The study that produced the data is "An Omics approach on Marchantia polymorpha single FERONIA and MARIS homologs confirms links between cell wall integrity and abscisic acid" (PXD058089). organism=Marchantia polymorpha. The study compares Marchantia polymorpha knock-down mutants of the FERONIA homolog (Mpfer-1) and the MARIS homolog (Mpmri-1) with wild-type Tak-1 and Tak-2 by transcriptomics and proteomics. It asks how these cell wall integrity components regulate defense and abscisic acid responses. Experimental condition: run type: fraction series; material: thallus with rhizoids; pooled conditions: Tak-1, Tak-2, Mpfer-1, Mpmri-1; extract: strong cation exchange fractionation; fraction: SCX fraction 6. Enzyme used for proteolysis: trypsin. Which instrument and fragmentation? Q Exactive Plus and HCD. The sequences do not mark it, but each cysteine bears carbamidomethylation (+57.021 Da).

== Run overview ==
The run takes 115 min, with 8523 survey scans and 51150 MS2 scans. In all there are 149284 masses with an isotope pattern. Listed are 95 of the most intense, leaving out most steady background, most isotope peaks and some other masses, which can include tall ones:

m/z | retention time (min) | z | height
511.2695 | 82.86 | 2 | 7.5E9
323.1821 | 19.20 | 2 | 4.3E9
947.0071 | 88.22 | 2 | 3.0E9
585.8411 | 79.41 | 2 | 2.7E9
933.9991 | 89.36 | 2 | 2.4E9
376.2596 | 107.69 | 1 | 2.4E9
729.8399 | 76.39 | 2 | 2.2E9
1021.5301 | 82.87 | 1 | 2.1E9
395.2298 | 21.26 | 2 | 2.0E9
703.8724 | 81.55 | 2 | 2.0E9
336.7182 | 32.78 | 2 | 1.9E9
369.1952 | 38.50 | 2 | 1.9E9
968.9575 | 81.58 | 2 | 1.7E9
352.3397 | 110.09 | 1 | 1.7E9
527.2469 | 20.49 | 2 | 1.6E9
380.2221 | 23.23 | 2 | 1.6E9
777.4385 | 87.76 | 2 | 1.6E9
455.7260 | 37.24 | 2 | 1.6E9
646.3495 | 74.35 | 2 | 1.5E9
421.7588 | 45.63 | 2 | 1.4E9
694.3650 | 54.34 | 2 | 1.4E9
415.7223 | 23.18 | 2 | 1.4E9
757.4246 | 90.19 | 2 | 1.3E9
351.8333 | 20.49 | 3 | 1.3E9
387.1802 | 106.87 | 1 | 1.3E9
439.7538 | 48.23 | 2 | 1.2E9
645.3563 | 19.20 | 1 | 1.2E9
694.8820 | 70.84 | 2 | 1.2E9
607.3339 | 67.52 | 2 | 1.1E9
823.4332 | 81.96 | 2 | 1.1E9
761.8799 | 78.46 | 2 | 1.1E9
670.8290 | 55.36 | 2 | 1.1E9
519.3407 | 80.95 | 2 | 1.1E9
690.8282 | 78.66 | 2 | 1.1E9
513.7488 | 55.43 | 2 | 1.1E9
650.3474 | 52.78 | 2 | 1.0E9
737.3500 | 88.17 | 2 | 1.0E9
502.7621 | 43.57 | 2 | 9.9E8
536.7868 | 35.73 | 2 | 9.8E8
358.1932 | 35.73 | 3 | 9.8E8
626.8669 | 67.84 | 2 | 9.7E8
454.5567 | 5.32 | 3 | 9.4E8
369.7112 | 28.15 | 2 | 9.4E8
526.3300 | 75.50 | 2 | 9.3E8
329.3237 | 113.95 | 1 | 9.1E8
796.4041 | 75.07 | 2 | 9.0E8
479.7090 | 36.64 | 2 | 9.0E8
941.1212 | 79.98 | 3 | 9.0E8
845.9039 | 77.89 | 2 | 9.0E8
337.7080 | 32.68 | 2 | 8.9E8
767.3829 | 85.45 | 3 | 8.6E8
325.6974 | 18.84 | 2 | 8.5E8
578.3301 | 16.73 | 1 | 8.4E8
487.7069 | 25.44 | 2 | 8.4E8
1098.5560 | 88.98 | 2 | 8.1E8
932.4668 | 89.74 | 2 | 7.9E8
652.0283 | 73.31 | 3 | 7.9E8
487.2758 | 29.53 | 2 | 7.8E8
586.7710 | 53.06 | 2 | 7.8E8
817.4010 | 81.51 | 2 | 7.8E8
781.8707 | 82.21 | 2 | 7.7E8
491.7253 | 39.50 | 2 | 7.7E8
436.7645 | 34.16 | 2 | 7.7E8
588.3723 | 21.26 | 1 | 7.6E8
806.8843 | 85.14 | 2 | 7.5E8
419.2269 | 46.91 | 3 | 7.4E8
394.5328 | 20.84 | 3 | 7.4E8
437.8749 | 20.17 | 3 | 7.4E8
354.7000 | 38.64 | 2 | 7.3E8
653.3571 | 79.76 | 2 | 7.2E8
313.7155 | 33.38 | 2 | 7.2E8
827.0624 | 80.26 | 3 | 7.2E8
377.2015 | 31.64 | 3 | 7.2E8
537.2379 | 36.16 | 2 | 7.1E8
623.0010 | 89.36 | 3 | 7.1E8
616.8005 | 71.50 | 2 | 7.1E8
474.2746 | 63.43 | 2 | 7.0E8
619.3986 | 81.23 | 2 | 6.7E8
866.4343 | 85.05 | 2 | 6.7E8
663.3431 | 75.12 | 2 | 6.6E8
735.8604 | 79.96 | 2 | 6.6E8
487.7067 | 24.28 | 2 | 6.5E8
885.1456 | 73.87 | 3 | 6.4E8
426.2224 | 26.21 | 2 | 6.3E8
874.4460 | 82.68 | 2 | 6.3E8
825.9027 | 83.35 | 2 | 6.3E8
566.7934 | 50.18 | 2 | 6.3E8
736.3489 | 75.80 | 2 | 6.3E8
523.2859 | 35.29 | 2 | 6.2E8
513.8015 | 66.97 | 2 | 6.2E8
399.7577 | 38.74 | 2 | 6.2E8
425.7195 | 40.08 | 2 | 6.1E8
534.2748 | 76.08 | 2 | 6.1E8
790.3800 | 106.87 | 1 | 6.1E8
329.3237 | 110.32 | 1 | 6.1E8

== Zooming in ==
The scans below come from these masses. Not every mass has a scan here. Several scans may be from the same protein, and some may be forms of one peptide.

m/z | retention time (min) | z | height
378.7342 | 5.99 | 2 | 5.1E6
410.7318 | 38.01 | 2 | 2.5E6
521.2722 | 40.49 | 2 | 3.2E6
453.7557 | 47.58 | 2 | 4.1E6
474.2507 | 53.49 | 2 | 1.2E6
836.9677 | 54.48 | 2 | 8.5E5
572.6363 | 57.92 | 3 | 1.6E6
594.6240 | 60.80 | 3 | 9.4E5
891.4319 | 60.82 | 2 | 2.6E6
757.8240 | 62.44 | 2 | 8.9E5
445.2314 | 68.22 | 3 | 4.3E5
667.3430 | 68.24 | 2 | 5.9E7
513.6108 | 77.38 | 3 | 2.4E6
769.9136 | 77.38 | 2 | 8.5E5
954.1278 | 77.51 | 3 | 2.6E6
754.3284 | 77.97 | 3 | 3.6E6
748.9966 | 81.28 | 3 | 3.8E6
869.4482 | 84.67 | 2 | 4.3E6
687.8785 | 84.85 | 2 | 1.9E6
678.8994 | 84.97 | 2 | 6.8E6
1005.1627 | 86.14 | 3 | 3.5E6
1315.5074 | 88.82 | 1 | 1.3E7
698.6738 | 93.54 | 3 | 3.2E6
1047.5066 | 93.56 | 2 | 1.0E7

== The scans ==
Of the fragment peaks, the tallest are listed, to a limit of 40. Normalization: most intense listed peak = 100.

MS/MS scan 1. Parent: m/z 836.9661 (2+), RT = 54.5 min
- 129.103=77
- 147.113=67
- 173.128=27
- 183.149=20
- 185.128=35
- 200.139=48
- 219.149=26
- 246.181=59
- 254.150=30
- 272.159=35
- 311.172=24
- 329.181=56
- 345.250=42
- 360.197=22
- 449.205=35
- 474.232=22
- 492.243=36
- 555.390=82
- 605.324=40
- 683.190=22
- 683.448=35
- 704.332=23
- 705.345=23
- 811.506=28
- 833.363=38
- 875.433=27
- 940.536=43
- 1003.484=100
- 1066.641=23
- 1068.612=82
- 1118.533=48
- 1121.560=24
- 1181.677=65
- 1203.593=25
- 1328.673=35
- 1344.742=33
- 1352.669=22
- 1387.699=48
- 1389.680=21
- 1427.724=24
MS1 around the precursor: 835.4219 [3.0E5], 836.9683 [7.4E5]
Potential peptides: {"AKEYIQEQGAPIVVK": "firm"}
Source protein: phosphoribosylamine--glycine ligase (AXG93_2190s1010, A0A176WI71)
Labelled peaks: [(129.103, "y1-H2O"), (147.113, "y1"), (200.139, "b2"), (246.181, "y2"), (311.172, "b3-H2O"), (329.181, "b3"), (345.250, "y3"), (474.232, "b4-H2O"), (492.243, "b4"), (555.390, "y5"), (605.324, "b5"), (683.448, "y7"), (811.506, "y8"), (940.536, "y9"), (1068.612, "y10"), (1118.533, "b10"), (1181.677, "y11"), (1328.673, "b12"), (1344.742, "y12"), (1427.724, "b13")]

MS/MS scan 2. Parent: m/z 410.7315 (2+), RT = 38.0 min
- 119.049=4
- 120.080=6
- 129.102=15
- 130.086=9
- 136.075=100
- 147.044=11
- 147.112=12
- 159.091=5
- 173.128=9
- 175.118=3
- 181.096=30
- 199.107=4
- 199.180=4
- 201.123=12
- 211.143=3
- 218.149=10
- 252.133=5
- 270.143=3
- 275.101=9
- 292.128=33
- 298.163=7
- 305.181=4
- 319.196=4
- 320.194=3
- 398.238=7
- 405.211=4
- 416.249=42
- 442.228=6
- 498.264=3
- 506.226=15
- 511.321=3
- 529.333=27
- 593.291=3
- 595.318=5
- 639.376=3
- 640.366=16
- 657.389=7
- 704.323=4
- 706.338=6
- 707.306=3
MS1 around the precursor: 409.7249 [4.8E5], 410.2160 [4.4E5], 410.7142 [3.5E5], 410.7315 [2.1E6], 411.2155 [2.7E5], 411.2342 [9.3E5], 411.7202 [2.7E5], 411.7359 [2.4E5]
Potential peptides: {"YQIPTAK": "firm"}
Source protein: phosphoribosylamine--glycine ligase (AXG93_2190s1010, A0A176WI71)
Labelled peaks: [(129.102, "y1-H2O"), (130.086, "y1-NH3"), (136.075, "Imm-Y"), (147.112, "y1"), (181.096, "PT-H2O internal"), (199.107, "PT internal"), (201.123, "y2-NH3"), (211.143, "IP internal"), (218.149, "y2"), (252.133, "PTA-H2O internal"), (270.143, "PTA internal"), (275.101, "b2-NH3"), (292.128, "b2"), (319.196, "y3"), (320.194, "y6-H2O^2"), (398.238, "y4-H2O"), (405.211, "b3"), (416.249, "y4"), (511.321, "y5-H2O"), (529.333, "y5"), (639.376, "y6-H2O"), (640.366, "y6-NH3"), (657.389, "y6")]

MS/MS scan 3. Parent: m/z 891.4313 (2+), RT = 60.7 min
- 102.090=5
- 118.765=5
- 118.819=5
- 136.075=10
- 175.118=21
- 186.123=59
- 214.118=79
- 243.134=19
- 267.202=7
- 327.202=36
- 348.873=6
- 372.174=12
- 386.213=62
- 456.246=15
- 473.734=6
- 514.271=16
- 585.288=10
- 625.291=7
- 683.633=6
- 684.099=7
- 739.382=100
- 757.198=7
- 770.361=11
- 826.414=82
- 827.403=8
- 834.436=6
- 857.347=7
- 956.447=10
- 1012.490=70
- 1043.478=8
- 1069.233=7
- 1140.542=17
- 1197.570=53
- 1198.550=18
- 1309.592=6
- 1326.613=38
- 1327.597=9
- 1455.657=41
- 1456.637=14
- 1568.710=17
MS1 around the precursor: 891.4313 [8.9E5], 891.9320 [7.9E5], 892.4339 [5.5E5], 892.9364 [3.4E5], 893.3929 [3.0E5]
Potential peptides: {"NVIEEGQWSPQQPNR": "firm"}
Source protein: DUF6816 domain-containing protein (Mp_6g09330, A0AAF6BQ70)
Labelled peaks: [(175.118, "y1"), (186.123, "a2"), (214.118, "b2"), (243.134, "IE internal"), (327.202, "b3"), (372.174, "IEE internal"), (386.213, "y3"), (456.246, "b4"), (514.271, "y4"), (585.288, "b5"), (739.382, "y6"), (770.361, "b7"), (826.414, "y7"), (956.447, "b8"), (1012.490, "y8"), (1043.478, "b9"), (1197.570, "y10"), (1309.592, "y11-NH3"), (1326.613, "y11"), (1455.657, "y12")]

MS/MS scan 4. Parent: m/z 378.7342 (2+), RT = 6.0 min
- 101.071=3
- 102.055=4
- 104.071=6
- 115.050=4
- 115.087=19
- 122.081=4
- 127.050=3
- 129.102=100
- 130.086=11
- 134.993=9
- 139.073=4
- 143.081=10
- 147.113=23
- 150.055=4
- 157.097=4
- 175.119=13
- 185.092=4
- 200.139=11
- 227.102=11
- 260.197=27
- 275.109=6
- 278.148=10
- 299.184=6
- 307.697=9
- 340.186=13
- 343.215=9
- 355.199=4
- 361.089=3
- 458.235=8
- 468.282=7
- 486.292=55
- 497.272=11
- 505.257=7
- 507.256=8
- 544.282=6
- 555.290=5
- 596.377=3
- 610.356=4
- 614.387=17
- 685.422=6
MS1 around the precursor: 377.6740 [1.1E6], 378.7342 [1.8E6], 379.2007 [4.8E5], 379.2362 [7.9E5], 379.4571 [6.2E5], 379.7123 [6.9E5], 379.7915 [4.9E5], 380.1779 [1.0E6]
Potential peptides: {"AAKPELK": "firm"}
Source protein: Glutaredoxin domain-containing protein (AXG93_773s1130, A0A176WA22)
Labelled peaks: [(102.055, "Imm-E"), (115.087, "a2"), (129.102, "y1-H2O"), (130.086, "y1-NH3"), (143.081, "b2"), (147.113, "y1"), (200.139, "AK internal"), (227.102, "PE internal"), (260.197, "y2"), (299.184, "y5-NH3^2"), (307.697, "y5^2"), (340.186, "PEL internal"), (343.215, "y6^2"), (355.199, "KPE internal"), (468.282, "y4-H2O"), (486.292, "y4"), (497.272, "b5"), (596.377, "y5-H2O"), (610.356, "b6"), (614.387, "y5"), (685.422, "y6")]

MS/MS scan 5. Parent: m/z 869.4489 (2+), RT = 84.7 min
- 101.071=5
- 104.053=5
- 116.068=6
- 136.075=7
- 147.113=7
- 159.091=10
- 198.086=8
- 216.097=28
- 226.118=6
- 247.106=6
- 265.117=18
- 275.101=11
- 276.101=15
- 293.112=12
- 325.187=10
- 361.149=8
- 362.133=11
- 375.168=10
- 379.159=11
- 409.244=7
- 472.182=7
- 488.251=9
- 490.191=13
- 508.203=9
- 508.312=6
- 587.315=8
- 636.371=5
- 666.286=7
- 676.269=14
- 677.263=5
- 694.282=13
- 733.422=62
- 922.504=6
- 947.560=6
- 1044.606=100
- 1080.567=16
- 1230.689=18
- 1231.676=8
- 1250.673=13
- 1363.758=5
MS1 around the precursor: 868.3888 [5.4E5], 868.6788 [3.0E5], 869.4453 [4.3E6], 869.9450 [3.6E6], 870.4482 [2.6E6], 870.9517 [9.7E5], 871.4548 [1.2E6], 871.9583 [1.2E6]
Potential peptides: {"EYSQWPTIPQVYVK": "firm"}
Source protein: Glutaredoxin domain-containing protein (AXG93_773s1130, A0A176WA22)
Labelled peaks: [(101.071, "Imm-Q"), (136.075, "Imm-Y"), (147.113, "y1"), (159.091, "Imm-W"), (198.086, "SQ-H2O internal"), (216.097, "SQ internal"), (226.118, "PQ internal"), (265.117, "a2"), (275.101, "b2-H2O"), (293.112, "b2"), (325.187, "PQV internal"), (361.149, "YSQ-H2O internal"), (362.133, "b3-H2O"), (379.159, "YSQ internal"), (409.244, "y3"), (490.191, "b4-H2O"), (508.203, "b4"), (508.312, "y4"), (587.315, "PQVYV internal"), (636.371, "y5"), (666.286, "a5"), (676.269, "b5-H2O"), (694.282, "b5"), (733.422, "y6"), (947.560, "y8"), (1044.606, "y9"), (1230.689, "y10")]
Likely also present: SGMVLGLGTGSTAAFAVAK, 2+, precursor 869.47. Ions: b3 276.101, b4 375.168, b5 488.251, y10 922.504, y12 1080.567, y14 1250.673, y15 1363.758

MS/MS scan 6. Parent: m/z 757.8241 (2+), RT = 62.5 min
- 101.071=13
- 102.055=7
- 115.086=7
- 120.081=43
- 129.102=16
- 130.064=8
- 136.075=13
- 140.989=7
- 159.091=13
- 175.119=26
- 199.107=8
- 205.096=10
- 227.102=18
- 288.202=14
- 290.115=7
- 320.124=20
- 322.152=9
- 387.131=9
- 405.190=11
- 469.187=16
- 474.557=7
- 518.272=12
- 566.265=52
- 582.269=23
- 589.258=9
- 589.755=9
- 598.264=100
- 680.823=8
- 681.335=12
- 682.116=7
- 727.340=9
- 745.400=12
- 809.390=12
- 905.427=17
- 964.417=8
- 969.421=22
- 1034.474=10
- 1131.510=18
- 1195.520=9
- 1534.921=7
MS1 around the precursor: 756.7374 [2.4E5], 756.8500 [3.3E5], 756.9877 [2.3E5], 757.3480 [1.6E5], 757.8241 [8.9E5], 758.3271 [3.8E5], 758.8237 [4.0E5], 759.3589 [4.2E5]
Potential peptides: {"FGDPECQVLM(ox)M(ox)R": "firm"}
Source protein: phosphoribosylamine--glycine ligase (AXG93_2190s1010, A0A176WI71)
Labelled peaks: [(101.071, "Imm-Q"), (102.055, "Imm-E"), (120.081, "Imm-F"), (175.119, "y1"), (199.107, "PE-CO internal"), (205.096, "b2"), (227.102, "PE internal"), (320.124, "b3"), (322.152, "y2"), (387.131, "PEC internal"), (405.190, "y3-CH4SO"), (469.187, "y3"), (518.272, "y4-CH4SO"), (566.265, "y9-CH4SO^2"), (582.269, "y4"), (589.258, "y9-H2O^2"), (589.755, "y9-NH3^2"), (598.264, "y9^2"), (681.335, "y5"), (727.340, "PECQVL internal"), (745.400, "y6-CH4SO"), (809.390, "y6"), (905.427, "y7-CH4SO"), (969.421, "y7"), (1034.474, "y8-CH4SO"), (1195.520, "y9")]

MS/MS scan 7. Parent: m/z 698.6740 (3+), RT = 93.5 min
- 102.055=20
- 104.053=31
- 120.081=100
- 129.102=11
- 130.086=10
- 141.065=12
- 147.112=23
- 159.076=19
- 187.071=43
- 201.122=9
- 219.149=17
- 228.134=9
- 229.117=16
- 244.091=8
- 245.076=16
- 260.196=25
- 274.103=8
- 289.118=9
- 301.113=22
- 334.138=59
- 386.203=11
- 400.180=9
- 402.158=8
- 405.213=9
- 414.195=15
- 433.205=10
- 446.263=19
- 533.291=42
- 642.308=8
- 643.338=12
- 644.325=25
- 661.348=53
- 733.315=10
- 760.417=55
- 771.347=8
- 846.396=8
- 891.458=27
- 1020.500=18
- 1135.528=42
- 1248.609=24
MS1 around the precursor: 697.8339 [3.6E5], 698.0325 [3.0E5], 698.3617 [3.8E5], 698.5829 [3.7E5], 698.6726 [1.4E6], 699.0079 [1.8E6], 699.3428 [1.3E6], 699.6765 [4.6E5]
Potential peptides: {"GEFVGGADILDEMVQSGEIK": "firm"}
Source protein: Glutaredoxin domain-containing protein (AXG93_773s1130, A0A176WA22)
Labelled peaks: [(102.055, "Imm-E"), (104.053, "Imm-M"), (120.081, "Imm-F"), (129.102, "y1-H2O"), (130.086, "y1-NH3"), (147.112, "y1"), (159.076, "a2"), (187.071, "b2"), (201.122, "DI-CO internal"), (228.134, "VQ internal"), (229.117, "DI internal"), (244.091, "GAD internal"), (245.076, "DE internal"), (260.196, "y2"), (274.103, "SGE internal"), (301.113, "GGAD internal"), (334.138, "b3"), (402.158, "QSGE internal"), (405.213, "a4"), (433.205, "b4"), (446.263, "y4"), (533.291, "y5"), (643.338, "y6-H2O"), (644.325, "y6-NH3"), (661.348, "y6"), (733.315, "b8"), (760.417, "y7"), (846.396, "b9"), (891.458, "y8"), (1020.500, "y9"), (1135.528, "y10"), (1248.609, "y11")]

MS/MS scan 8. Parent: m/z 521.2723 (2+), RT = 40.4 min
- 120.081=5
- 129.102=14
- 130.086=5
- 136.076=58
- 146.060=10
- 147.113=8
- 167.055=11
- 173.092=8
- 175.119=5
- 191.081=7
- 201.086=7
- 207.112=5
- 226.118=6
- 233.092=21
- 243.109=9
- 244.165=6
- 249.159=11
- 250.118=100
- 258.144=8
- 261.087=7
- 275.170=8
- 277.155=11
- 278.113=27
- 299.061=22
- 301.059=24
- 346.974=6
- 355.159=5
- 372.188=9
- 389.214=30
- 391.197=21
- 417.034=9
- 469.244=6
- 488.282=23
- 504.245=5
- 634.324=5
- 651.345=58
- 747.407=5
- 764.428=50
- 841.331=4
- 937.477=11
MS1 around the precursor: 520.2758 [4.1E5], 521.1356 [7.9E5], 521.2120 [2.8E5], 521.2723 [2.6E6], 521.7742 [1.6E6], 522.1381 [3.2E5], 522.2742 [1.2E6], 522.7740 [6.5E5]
Potential peptides: {"NYLYVNQK": "firm"}
Source protein: Coenzyme F420 hydrogenase/dehydrogenase beta subunit C-terminal domain-containing protein (Mp_7g02790, A0AAF6BVH7)
Labelled peaks: [(129.102, "y1-H2O"), (130.086, "y1-NH3"), (136.076, "Imm-Y"), (147.113, "y1"), (243.109, "NQ internal"), (249.159, "YL-CO internal"), (250.118, "a2"), (258.144, "y2-NH3"), (261.087, "b2-NH3"), (275.170, "y2"), (277.155, "YL internal"), (278.113, "b2"), (372.188, "y3-NH3"), (389.214, "y3"), (391.197, "b3"), (488.282, "y4"), (634.324, "y5-NH3"), (651.345, "y5"), (747.407, "y6-NH3"), (764.428, "y6")]

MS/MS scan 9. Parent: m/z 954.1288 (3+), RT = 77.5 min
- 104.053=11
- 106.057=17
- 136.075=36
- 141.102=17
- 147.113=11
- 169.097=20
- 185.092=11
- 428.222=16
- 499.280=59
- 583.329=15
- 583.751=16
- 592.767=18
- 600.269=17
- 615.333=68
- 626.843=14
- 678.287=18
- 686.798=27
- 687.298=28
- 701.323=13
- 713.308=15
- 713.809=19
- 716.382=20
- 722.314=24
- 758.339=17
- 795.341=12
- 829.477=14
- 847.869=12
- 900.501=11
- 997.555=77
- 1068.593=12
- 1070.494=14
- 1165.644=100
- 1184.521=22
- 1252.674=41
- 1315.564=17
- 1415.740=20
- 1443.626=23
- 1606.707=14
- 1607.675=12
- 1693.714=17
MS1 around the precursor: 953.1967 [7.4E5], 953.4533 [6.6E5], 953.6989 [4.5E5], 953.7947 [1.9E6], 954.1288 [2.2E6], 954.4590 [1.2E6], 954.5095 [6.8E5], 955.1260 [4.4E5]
Potential peptides: {"RVGDGDTGPNTGGMGAYSPAPALTPELEK isolated at M+2": "firm"}
Source protein: phosphoribosylamine--glycine ligase (AXG93_2190s1010, A0A176WI71)
Labelled peaks: [(104.053, "Imm-M"), (136.075, "Imm-Y"), (141.102, "PA-CO internal"), (147.113, "y1"), (169.097, "PA internal"), (185.092, "SP internal"), (428.222, "b4"), (499.280, "y9^2"), (583.329, "y11^2"), (592.767, "b13^2"), (600.269, "b6"), (615.333, "y5"), (626.843, "y12^2"), (678.287, "b15-NH3^2"), (686.798, "b15^2"), (687.298, "b15^2 iso1"), (701.323, "b7"), (713.308, "b16-H2O^2"), (713.809, "b16-NH3^2"), (716.382, "y6"), (722.314, "b16^2"), (758.339, "b8"), (795.341, "b17-NH3^2"), (900.501, "y8"), (997.555, "y9"), (1068.593, "y10"), (1070.494, "b11"), (1165.644, "y11"), (1184.521, "b13"), (1252.674, "y12"), (1315.564, "b14"), (1415.740, "y13"), (1443.626, "b16"), (1693.714, "b18")]

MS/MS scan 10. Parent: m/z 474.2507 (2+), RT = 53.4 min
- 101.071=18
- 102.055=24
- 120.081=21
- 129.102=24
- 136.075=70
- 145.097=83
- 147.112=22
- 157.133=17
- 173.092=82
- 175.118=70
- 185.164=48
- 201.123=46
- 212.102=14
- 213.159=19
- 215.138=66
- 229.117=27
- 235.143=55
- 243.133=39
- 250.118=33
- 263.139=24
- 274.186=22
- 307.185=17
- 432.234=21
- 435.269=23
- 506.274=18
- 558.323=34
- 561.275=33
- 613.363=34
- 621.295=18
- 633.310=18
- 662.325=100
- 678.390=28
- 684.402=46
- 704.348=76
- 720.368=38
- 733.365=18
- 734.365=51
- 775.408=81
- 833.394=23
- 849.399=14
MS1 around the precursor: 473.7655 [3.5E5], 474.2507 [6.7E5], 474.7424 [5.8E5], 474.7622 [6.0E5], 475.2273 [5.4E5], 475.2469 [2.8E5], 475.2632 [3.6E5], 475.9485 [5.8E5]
Potential peptides: {"TALTEAWR": "firm"}
Source protein: Glutaredoxin domain-containing protein (AXG93_773s1130, A0A176WA22)
Labelled peaks: [(102.055, "Imm-E"), (145.097, "a2"), (173.092, "b2"), (175.118, "y1"), (432.234, "y3"), (561.275, "y4"), (662.325, "y5"), (775.408, "y6")]

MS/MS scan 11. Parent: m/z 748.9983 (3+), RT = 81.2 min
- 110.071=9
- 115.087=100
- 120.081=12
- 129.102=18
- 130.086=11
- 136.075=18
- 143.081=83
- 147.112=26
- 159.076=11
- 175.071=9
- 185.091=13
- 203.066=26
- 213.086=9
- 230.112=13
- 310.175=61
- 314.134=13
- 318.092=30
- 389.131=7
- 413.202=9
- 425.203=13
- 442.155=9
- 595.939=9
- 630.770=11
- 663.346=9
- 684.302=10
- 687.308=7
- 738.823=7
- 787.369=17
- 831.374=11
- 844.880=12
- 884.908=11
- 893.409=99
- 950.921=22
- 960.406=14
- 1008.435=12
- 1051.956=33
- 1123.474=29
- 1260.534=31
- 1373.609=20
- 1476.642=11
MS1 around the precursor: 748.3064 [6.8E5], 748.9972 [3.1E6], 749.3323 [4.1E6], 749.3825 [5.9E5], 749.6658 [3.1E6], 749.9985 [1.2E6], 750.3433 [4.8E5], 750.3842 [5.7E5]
Potential peptides: {"AASDDPDTVLHYEFMQDYK": "firm"}
Source protein: Coenzyme F420 hydrogenase/dehydrogenase beta subunit C-terminal domain-containing protein (Mp_7g02790, A0AAF6BVH7)
Labelled peaks: [(110.071, "Imm-H"), (115.087, "a2"), (120.081, "Imm-F"), (129.102, "y1-H2O"), (130.086, "y1-NH3"), (136.075, "Imm-Y"), (143.081, "b2"), (147.112, "y1"), (159.076, "AS internal"), (175.071, "SD-CO internal"), (185.091, "DP-CO internal"), (203.066, "SD internal"), (213.086, "DP internal"), (230.112, "b3"), (310.175, "y2"), (314.134, "PDT internal"), (318.092, "SDD internal"), (389.131, "ASDD internal"), (413.202, "PDTV internal"), (425.203, "y3"), (442.155, "b5-H2O"), (630.770, "y9^2"), (663.346, "PDTVLH internal"), (684.302, "y5"), (687.308, "y10^2"), (787.369, "y12^2"), (831.374, "y6"), (844.880, "y13^2"), (893.409, "y14^2"), (950.921, "y15^2"), (960.406, "y7"), (1008.435, "y16^2"), (1051.956, "y17^2"), (1123.474, "y8"), (1260.534, "y9"), (1373.609, "y10")]

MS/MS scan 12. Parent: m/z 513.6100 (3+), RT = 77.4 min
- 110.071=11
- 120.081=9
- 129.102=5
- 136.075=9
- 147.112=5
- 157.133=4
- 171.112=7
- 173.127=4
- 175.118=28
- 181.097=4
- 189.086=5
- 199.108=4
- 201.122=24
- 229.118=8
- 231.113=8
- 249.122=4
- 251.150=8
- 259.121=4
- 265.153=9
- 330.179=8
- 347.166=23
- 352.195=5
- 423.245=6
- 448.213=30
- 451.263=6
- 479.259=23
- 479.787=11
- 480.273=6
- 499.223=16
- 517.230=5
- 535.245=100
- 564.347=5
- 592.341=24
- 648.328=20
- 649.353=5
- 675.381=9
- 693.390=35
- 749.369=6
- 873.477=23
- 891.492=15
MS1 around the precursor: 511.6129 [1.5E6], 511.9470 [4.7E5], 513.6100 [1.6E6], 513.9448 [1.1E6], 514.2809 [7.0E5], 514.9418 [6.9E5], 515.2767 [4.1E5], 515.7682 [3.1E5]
Potential peptides: {"DLLHITPTISTGDR": "firm"}
Source protein: Coenzyme F420 hydrogenase/dehydrogenase beta subunit C-terminal domain-containing protein (Mp_7g02790, A0AAF6BVH7)
Labelled peaks: [(110.071, "Imm-H"), (171.112, "TP-CO internal"), (175.118, "y1"), (181.097, "TP-H2O internal"), (189.086, "ST internal"), (199.108, "TP internal"), (201.122, "a2"), (229.118, "b2"), (251.150, "LH internal"), (259.121, "y5-H2O^2"), (347.166, "y3"), (352.195, "HIT internal"), (448.213, "y4"), (451.263, "a4"), (479.259, "b4"), (517.230, "y5-H2O"), (535.245, "y5"), (564.347, "a5"), (592.341, "b5"), (648.328, "y6"), (675.381, "b6-H2O"), (693.390, "b6"), (749.369, "y7"), (873.477, "b8-H2O"), (891.492, "b8")]

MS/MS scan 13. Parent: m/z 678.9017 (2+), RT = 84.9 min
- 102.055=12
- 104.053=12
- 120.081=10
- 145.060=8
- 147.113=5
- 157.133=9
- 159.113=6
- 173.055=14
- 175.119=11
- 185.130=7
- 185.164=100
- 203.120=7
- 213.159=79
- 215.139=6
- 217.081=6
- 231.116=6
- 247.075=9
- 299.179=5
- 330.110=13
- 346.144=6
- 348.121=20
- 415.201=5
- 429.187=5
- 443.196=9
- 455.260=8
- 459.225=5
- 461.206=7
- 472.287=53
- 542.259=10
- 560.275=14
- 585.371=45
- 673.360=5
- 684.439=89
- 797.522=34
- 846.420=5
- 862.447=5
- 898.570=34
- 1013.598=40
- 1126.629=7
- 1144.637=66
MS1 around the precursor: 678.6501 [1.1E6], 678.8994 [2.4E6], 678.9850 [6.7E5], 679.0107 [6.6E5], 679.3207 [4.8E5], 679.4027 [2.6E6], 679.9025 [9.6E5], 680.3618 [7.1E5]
Potential peptides: {"IVMDTIVLPTVR": "firm"}
Source protein: phosphoribosylamine--glycine ligase (AXG93_2190s1010, A0A176WI71)
Labelled peaks: [(104.053, "Imm-M"), (175.119, "y1"), (185.164, "a2"), (203.120, "VM-CO internal"), (213.159, "b2"), (215.139, "TI internal"), (217.081, "DT internal"), (231.116, "VM internal"), (247.075, "MD internal"), (330.110, "MDT-H2O internal"), (346.144, "VMD internal"), (348.121, "MDT internal"), (455.260, "y4-NH3"), (459.225, "b4"), (461.206, "MDTI internal"), (472.287, "y4"), (542.259, "b5-H2O"), (560.275, "b5"), (585.371, "y5"), (673.360, "b6"), (684.439, "y6"), (797.522, "y7"), (898.570, "y8"), (1013.598, "y9"), (1126.629, "y10-H2O"), (1144.637, "y10")]

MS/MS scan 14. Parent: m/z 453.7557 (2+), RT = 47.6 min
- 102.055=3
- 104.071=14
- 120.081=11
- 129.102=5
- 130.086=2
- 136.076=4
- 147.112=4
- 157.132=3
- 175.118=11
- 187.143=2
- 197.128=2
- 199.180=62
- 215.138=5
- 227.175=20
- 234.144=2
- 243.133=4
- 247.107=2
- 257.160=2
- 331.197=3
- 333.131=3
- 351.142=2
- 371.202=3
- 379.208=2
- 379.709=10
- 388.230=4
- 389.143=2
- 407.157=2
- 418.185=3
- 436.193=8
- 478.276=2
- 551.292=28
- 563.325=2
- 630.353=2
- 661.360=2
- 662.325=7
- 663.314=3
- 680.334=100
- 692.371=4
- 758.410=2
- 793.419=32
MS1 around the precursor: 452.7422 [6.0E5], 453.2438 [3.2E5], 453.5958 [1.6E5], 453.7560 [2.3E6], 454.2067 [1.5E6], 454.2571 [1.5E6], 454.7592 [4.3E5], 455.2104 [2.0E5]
Potential peptides: {"LLEYNVR": "firm"}
Source protein: phosphoribosylamine--glycine ligase (AXG93_2190s1010, A0A176WI71)
Labelled peaks: [(102.055, "Imm-E"), (136.076, "Imm-Y"), (175.118, "y1"), (199.180, "a2"), (215.138, "LE-CO internal"), (227.175, "b2"), (243.133, "LE internal"), (257.160, "y2-NH3"), (371.202, "y3-NH3"), (388.230, "y3"), (389.143, "EYN-H2O internal"), (407.157, "EYN internal"), (551.292, "y4"), (662.325, "y5-H2O"), (663.314, "y5-NH3"), (680.334, "y5"), (793.419, "y6")]

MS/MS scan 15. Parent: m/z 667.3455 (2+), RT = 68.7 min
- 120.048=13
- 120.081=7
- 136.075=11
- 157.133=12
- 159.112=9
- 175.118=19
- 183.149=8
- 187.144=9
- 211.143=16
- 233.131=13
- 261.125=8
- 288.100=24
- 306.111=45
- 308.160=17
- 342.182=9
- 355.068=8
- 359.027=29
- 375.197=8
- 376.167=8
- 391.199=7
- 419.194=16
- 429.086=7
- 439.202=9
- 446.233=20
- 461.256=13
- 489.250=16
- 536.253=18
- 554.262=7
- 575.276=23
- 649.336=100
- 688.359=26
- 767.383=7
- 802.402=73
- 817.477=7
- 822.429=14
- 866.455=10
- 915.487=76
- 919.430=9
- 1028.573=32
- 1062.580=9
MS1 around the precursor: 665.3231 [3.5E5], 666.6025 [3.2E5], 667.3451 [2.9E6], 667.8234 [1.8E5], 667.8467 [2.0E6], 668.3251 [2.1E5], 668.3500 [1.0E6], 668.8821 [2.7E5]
Potential peptides: {"GTM(ox)ILNLEAAER": "firm"}
Source protein: phosphoribosylamine--glycine ligase (AXG93_2190s1010, A0A176WI71)
Labelled peaks: [(175.118, "y1"), (233.131, "M(ox)I-CO internal"), (261.125, "M(ox)I internal"), (288.100, "b3-H2O"), (306.111, "b3"), (375.197, "y3"), (391.199, "a4"), (419.194, "b4"), (446.233, "y4"), (575.276, "y5"), (688.359, "y6"), (802.402, "y7"), (915.487, "y8"), (1028.573, "y9")]

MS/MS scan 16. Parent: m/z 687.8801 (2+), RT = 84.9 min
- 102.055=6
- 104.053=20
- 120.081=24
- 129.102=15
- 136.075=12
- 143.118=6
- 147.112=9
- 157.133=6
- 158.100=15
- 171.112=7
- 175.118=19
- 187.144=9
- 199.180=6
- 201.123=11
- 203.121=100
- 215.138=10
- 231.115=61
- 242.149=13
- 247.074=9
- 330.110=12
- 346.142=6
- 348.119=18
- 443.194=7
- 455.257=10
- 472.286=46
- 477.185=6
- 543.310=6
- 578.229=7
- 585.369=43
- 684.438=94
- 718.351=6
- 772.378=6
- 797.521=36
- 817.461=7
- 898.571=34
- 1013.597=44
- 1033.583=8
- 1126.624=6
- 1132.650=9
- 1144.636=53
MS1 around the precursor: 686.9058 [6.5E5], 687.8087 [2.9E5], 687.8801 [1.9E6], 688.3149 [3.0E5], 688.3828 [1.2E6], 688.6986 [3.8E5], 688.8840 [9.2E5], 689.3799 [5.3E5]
Potential peptides: {"MVMDTIVLPTVR": "firm"}
Source protein: a variant or close relative of phosphoribosylamine--glycine ligase (AXG93_2190s1010, A0A176WI71)
Labelled peaks: [(104.053, "Imm-M"), (175.118, "y1"), (187.144, "TI-CO internal"), (201.123, "TV internal"), (203.121, "a2"), (215.138, "TI internal"), (231.115, "b2"), (247.074, "MD internal"), (330.110, "MDT-H2O internal"), (346.142, "VMD internal"), (348.119, "MDT internal"), (455.257, "y4-NH3"), (472.286, "y4"), (477.185, "b4"), (578.229, "b5"), (585.369, "y5"), (684.438, "y6"), (797.521, "y7"), (898.571, "y8"), (1013.597, "y9"), (1126.624, "y10-H2O"), (1144.636, "y10")]

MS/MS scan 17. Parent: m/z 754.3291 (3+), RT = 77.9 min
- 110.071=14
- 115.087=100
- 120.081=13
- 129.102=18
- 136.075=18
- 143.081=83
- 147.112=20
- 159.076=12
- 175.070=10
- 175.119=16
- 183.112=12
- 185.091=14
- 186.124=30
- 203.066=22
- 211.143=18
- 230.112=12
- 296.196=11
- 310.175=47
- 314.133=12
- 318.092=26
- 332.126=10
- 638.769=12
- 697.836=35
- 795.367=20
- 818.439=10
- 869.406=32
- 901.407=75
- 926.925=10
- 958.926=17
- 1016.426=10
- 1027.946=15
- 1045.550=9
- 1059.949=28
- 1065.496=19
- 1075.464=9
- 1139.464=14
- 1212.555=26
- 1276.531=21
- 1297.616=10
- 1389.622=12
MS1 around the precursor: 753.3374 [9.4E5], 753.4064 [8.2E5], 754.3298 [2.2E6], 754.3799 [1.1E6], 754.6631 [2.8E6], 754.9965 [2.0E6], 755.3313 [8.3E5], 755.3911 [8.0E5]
Compared with scan 11, this peptide measures about 15.99 Da heavier. The peaks in common include that scan's b2, b3, y1 and y2. Shifted by that mass, divided by the ion's charge: scan 11's y8 to 1139.464, y9 to 1276.531, y9^2 to 638.769, y10 to 1389.622, y12^2 to 795.367.
Potential peptides: {"AASDDPDTVLHYEFM(ox)QDYK": "firm"}
Source protein: Coenzyme F420 hydrogenase/dehydrogenase beta subunit C-terminal domain-containing protein (Mp_7g02790, A0AAF6BVH7)
Labelled peaks: [(110.071, "Imm-H"), (115.087, "a2"), (120.081, "Imm-F"), (129.102, "y1-H2O"), (136.075, "Imm-Y"), (143.081, "b2"), (147.112, "y1"), (159.076, "AS internal"), (175.070, "SD-CO internal"), (203.066, "SD internal"), (230.112, "b3"), (310.175, "y2"), (314.133, "PDT internal"), (318.092, "SDD internal"), (638.769, "y9^2"), (795.367, "y12^2"), (869.406, "y14-CH4SO^2"), (901.407, "y14^2"), (926.925, "y15-CH4SO^2"), (958.926, "y15^2"), (1016.426, "y16^2"), (1027.946, "y17-CH4SO^2"), (1059.949, "y17^2"), (1075.464, "y8-CH4SO"), (1139.464, "y8"), (1276.531, "y9"), (1389.622, "y10")]

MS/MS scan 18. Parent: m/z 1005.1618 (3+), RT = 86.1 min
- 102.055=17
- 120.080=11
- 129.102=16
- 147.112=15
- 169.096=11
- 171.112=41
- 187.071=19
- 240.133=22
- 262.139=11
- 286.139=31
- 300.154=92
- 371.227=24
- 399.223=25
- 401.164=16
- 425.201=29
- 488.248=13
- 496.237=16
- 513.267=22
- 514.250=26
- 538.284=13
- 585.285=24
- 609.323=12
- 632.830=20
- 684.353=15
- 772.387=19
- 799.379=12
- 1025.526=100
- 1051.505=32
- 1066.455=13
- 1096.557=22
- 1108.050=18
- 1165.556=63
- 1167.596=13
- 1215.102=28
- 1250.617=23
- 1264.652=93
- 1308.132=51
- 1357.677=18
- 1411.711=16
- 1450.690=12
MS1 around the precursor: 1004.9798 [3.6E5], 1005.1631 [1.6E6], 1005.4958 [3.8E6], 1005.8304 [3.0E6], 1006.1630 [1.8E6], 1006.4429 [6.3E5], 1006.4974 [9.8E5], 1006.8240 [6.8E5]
Potential peptides: {"LGEVDAVDLSSDGSKEFPAAPGVYAIYDK": "firm"}
Source protein: Glutaredoxin domain-containing protein (AXG93_773s1130, A0A176WA22)
Labelled peaks: [(102.055, "Imm-E"), (120.080, "Imm-F"), (129.102, "y1-H2O"), (147.112, "y1"), (169.096, "PA internal"), (171.112, "b2"), (187.071, "GE internal"), (240.133, "PAA internal"), (262.139, "y2"), (286.139, "GEV internal"), (300.154, "b3"), (371.227, "a4"), (399.223, "b4"), (401.164, "GEVD internal"), (425.201, "y3"), (488.248, "PGVYA internal"), (496.237, "b5-H2O"), (513.267, "y9^2"), (514.250, "b5"), (538.284, "y4"), (585.285, "b6"), (609.323, "y5"), (632.830, "y12^2"), (684.353, "b7"), (772.387, "y6"), (799.379, "b8"), (1025.526, "y9"), (1051.505, "y20^2"), (1096.557, "y10"), (1108.050, "y21^2"), (1165.556, "y22^2"), (1167.596, "y11"), (1215.102, "y23^2"), (1250.617, "y24^2"), (1264.652, "y12"), (1308.132, "y25^2"), (1411.711, "y13"), (1450.690, "y28^2")]

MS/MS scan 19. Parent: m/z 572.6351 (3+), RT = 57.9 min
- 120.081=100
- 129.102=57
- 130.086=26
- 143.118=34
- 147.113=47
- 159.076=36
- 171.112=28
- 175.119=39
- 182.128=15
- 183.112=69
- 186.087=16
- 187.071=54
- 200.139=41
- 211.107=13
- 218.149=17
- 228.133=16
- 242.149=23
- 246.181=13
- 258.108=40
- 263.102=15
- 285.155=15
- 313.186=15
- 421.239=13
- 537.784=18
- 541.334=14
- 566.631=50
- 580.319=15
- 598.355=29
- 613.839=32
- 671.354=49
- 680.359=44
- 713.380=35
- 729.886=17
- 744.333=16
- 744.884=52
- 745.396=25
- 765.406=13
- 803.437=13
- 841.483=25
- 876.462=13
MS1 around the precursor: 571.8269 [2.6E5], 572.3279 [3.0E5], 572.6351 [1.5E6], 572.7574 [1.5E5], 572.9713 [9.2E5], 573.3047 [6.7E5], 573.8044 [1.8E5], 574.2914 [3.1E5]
Potential peptides: {"QVFDNSAIKDGPPTVK": "firm"}
Source protein: DUF6816 domain-containing protein (Mp_6g09330, A0AAF6BQ70)
Labelled peaks: [(120.081, "Imm-F"), (129.102, "y1-H2O"), (130.086, "y1-NH3"), (147.113, "y1"), (159.076, "SA internal"), (200.139, "a2"), (211.107, "b2-NH3"), (228.133, "b2"), (246.181, "y2"), (263.102, "FD internal"), (421.239, "y8^2"), (541.334, "y5"), (566.631, "precursor-H2O^3"), (598.355, "y6"), (613.839, "y12^2"), (671.354, "y13^2"), (713.380, "y7"), (744.333, "b7-H2O"), (744.884, "y14^2"), (841.483, "y8")]

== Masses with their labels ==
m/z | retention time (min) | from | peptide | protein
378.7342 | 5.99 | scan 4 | AAKPELK | Glutaredoxin domain-containing protein (A0A176WA22)
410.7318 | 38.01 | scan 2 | YQIPTAK | phosphoribosylamine--glycine ligase (A0A176WI71)
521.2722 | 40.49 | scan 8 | NYLYVNQK | Coenzyme F420 hydrogenase/dehydrogenase beta subunit C-terminal domain-containing protein (A0AAF6BVH7)
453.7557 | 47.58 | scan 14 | LLEYNVR | phosphoribosylamine--glycine ligase (A0A176WI71)
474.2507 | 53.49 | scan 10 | TALTEAWR | Glutaredoxin domain-containing protein (A0A176WA22)
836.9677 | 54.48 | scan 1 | AKEYIQEQGAPIVVK | phosphoribosylamine--glycine ligase (A0A176WI71)
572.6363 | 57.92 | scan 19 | QVFDNSAIKDGPPTVK | DUF6816 domain-containing protein (A0AAF6BQ70)
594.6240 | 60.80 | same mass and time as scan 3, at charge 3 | NVIEEGQWSPQQPNR | DUF6816 domain-containing protein (A0AAF6BQ70)
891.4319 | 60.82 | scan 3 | NVIEEGQWSPQQPNR | DUF6816 domain-containing protein (A0AAF6BQ70)
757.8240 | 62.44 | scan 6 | FGDPECQVLM(ox)M(ox)R | phosphoribosylamine--glycine ligase (A0A176WI71)
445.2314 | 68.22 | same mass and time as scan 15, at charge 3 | GTM(ox)ILNLEAAER | phosphoribosylamine--glycine ligase (A0A176WI71)
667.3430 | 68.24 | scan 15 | GTM(ox)ILNLEAAER | phosphoribosylamine--glycine ligase (A0A176WI71)
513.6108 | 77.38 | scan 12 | DLLHITPTISTGDR | Coenzyme F420 hydrogenase/dehydrogenase beta subunit C-terminal domain-containing protein (A0AAF6BVH7)
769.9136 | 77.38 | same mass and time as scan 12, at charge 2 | DLLHITPTISTGDR | Coenzyme F420 hydrogenase/dehydrogenase beta subunit C-terminal domain-containing protein (A0AAF6BVH7)
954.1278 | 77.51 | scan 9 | RVGDGDTGPNTGGMGAYSPAPALTPELEK isolated at M+2 | phosphoribosylamine--glycine ligase (A0A176WI71)
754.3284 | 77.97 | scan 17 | AASDDPDTVLHYEFM(ox)QDYK | Coenzyme F420 hydrogenase/dehydrogenase beta subunit C-terminal domain-containing protein (A0AAF6BVH7)
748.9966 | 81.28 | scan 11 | AASDDPDTVLHYEFMQDYK | Coenzyme F420 hydrogenase/dehydrogenase beta subunit C-terminal domain-containing protein (A0AAF6BVH7)
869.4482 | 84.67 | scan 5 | EYSQWPTIPQVYVK | Glutaredoxin domain-containing protein (A0A176WA22)
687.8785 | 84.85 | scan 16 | MVMDTIVLPTVR | a variant or close relative of phosphoribosylamine--glycine ligase (A0A176WI71)
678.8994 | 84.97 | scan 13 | IVMDTIVLPTVR | phosphoribosylamine--glycine ligase (A0A176WI71)
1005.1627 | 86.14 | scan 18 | LGEVDAVDLSSDGSKEFPAAPGVYAIYDK | Glutaredoxin domain-containing protein (A0A176WA22)
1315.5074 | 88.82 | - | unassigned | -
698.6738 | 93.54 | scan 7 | GEFVGGADILDEMVQSGEIK | Glutaredoxin domain-containing protein (A0A176WA22)
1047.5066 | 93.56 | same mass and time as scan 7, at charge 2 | GEFVGGADILDEMVQSGEIK | Glutaredoxin domain-containing protein (A0A176WA22)

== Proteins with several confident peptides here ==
- Scans 1, 2, 6, 9, 13, 14, 15 and 16: 8 peptides of phosphoribosylamine--glycine ligase (AXG93_2190s1010, A0A176WI71) or of its close relatives.
- Scans 3 and 19: 2 peptides of DUF6816 domain-containing protein (Mp_6g09330, A0AAF6BQ70). These scans cover residues 221-235 and 271-286 of its 343 residues.
- Scans 4, 5, 7, 10 and 18: 5 peptides of Glutaredoxin domain-containing protein (AXG93_773s1130, A0A176WA22). These scans cover residues 82-110, 152-159, 190-196 and 272-305 of its 314 residues.
- Scans 8, 11, 12 and 17: 3 peptides of Coenzyme F420 hydrogenase/dehydrogenase beta subunit C-terminal domain-containing protein (Mp_7g02790, A0AAF6BVH7). These scans cover residues 260-278, 360-373 and 431-438 of its 474 residues.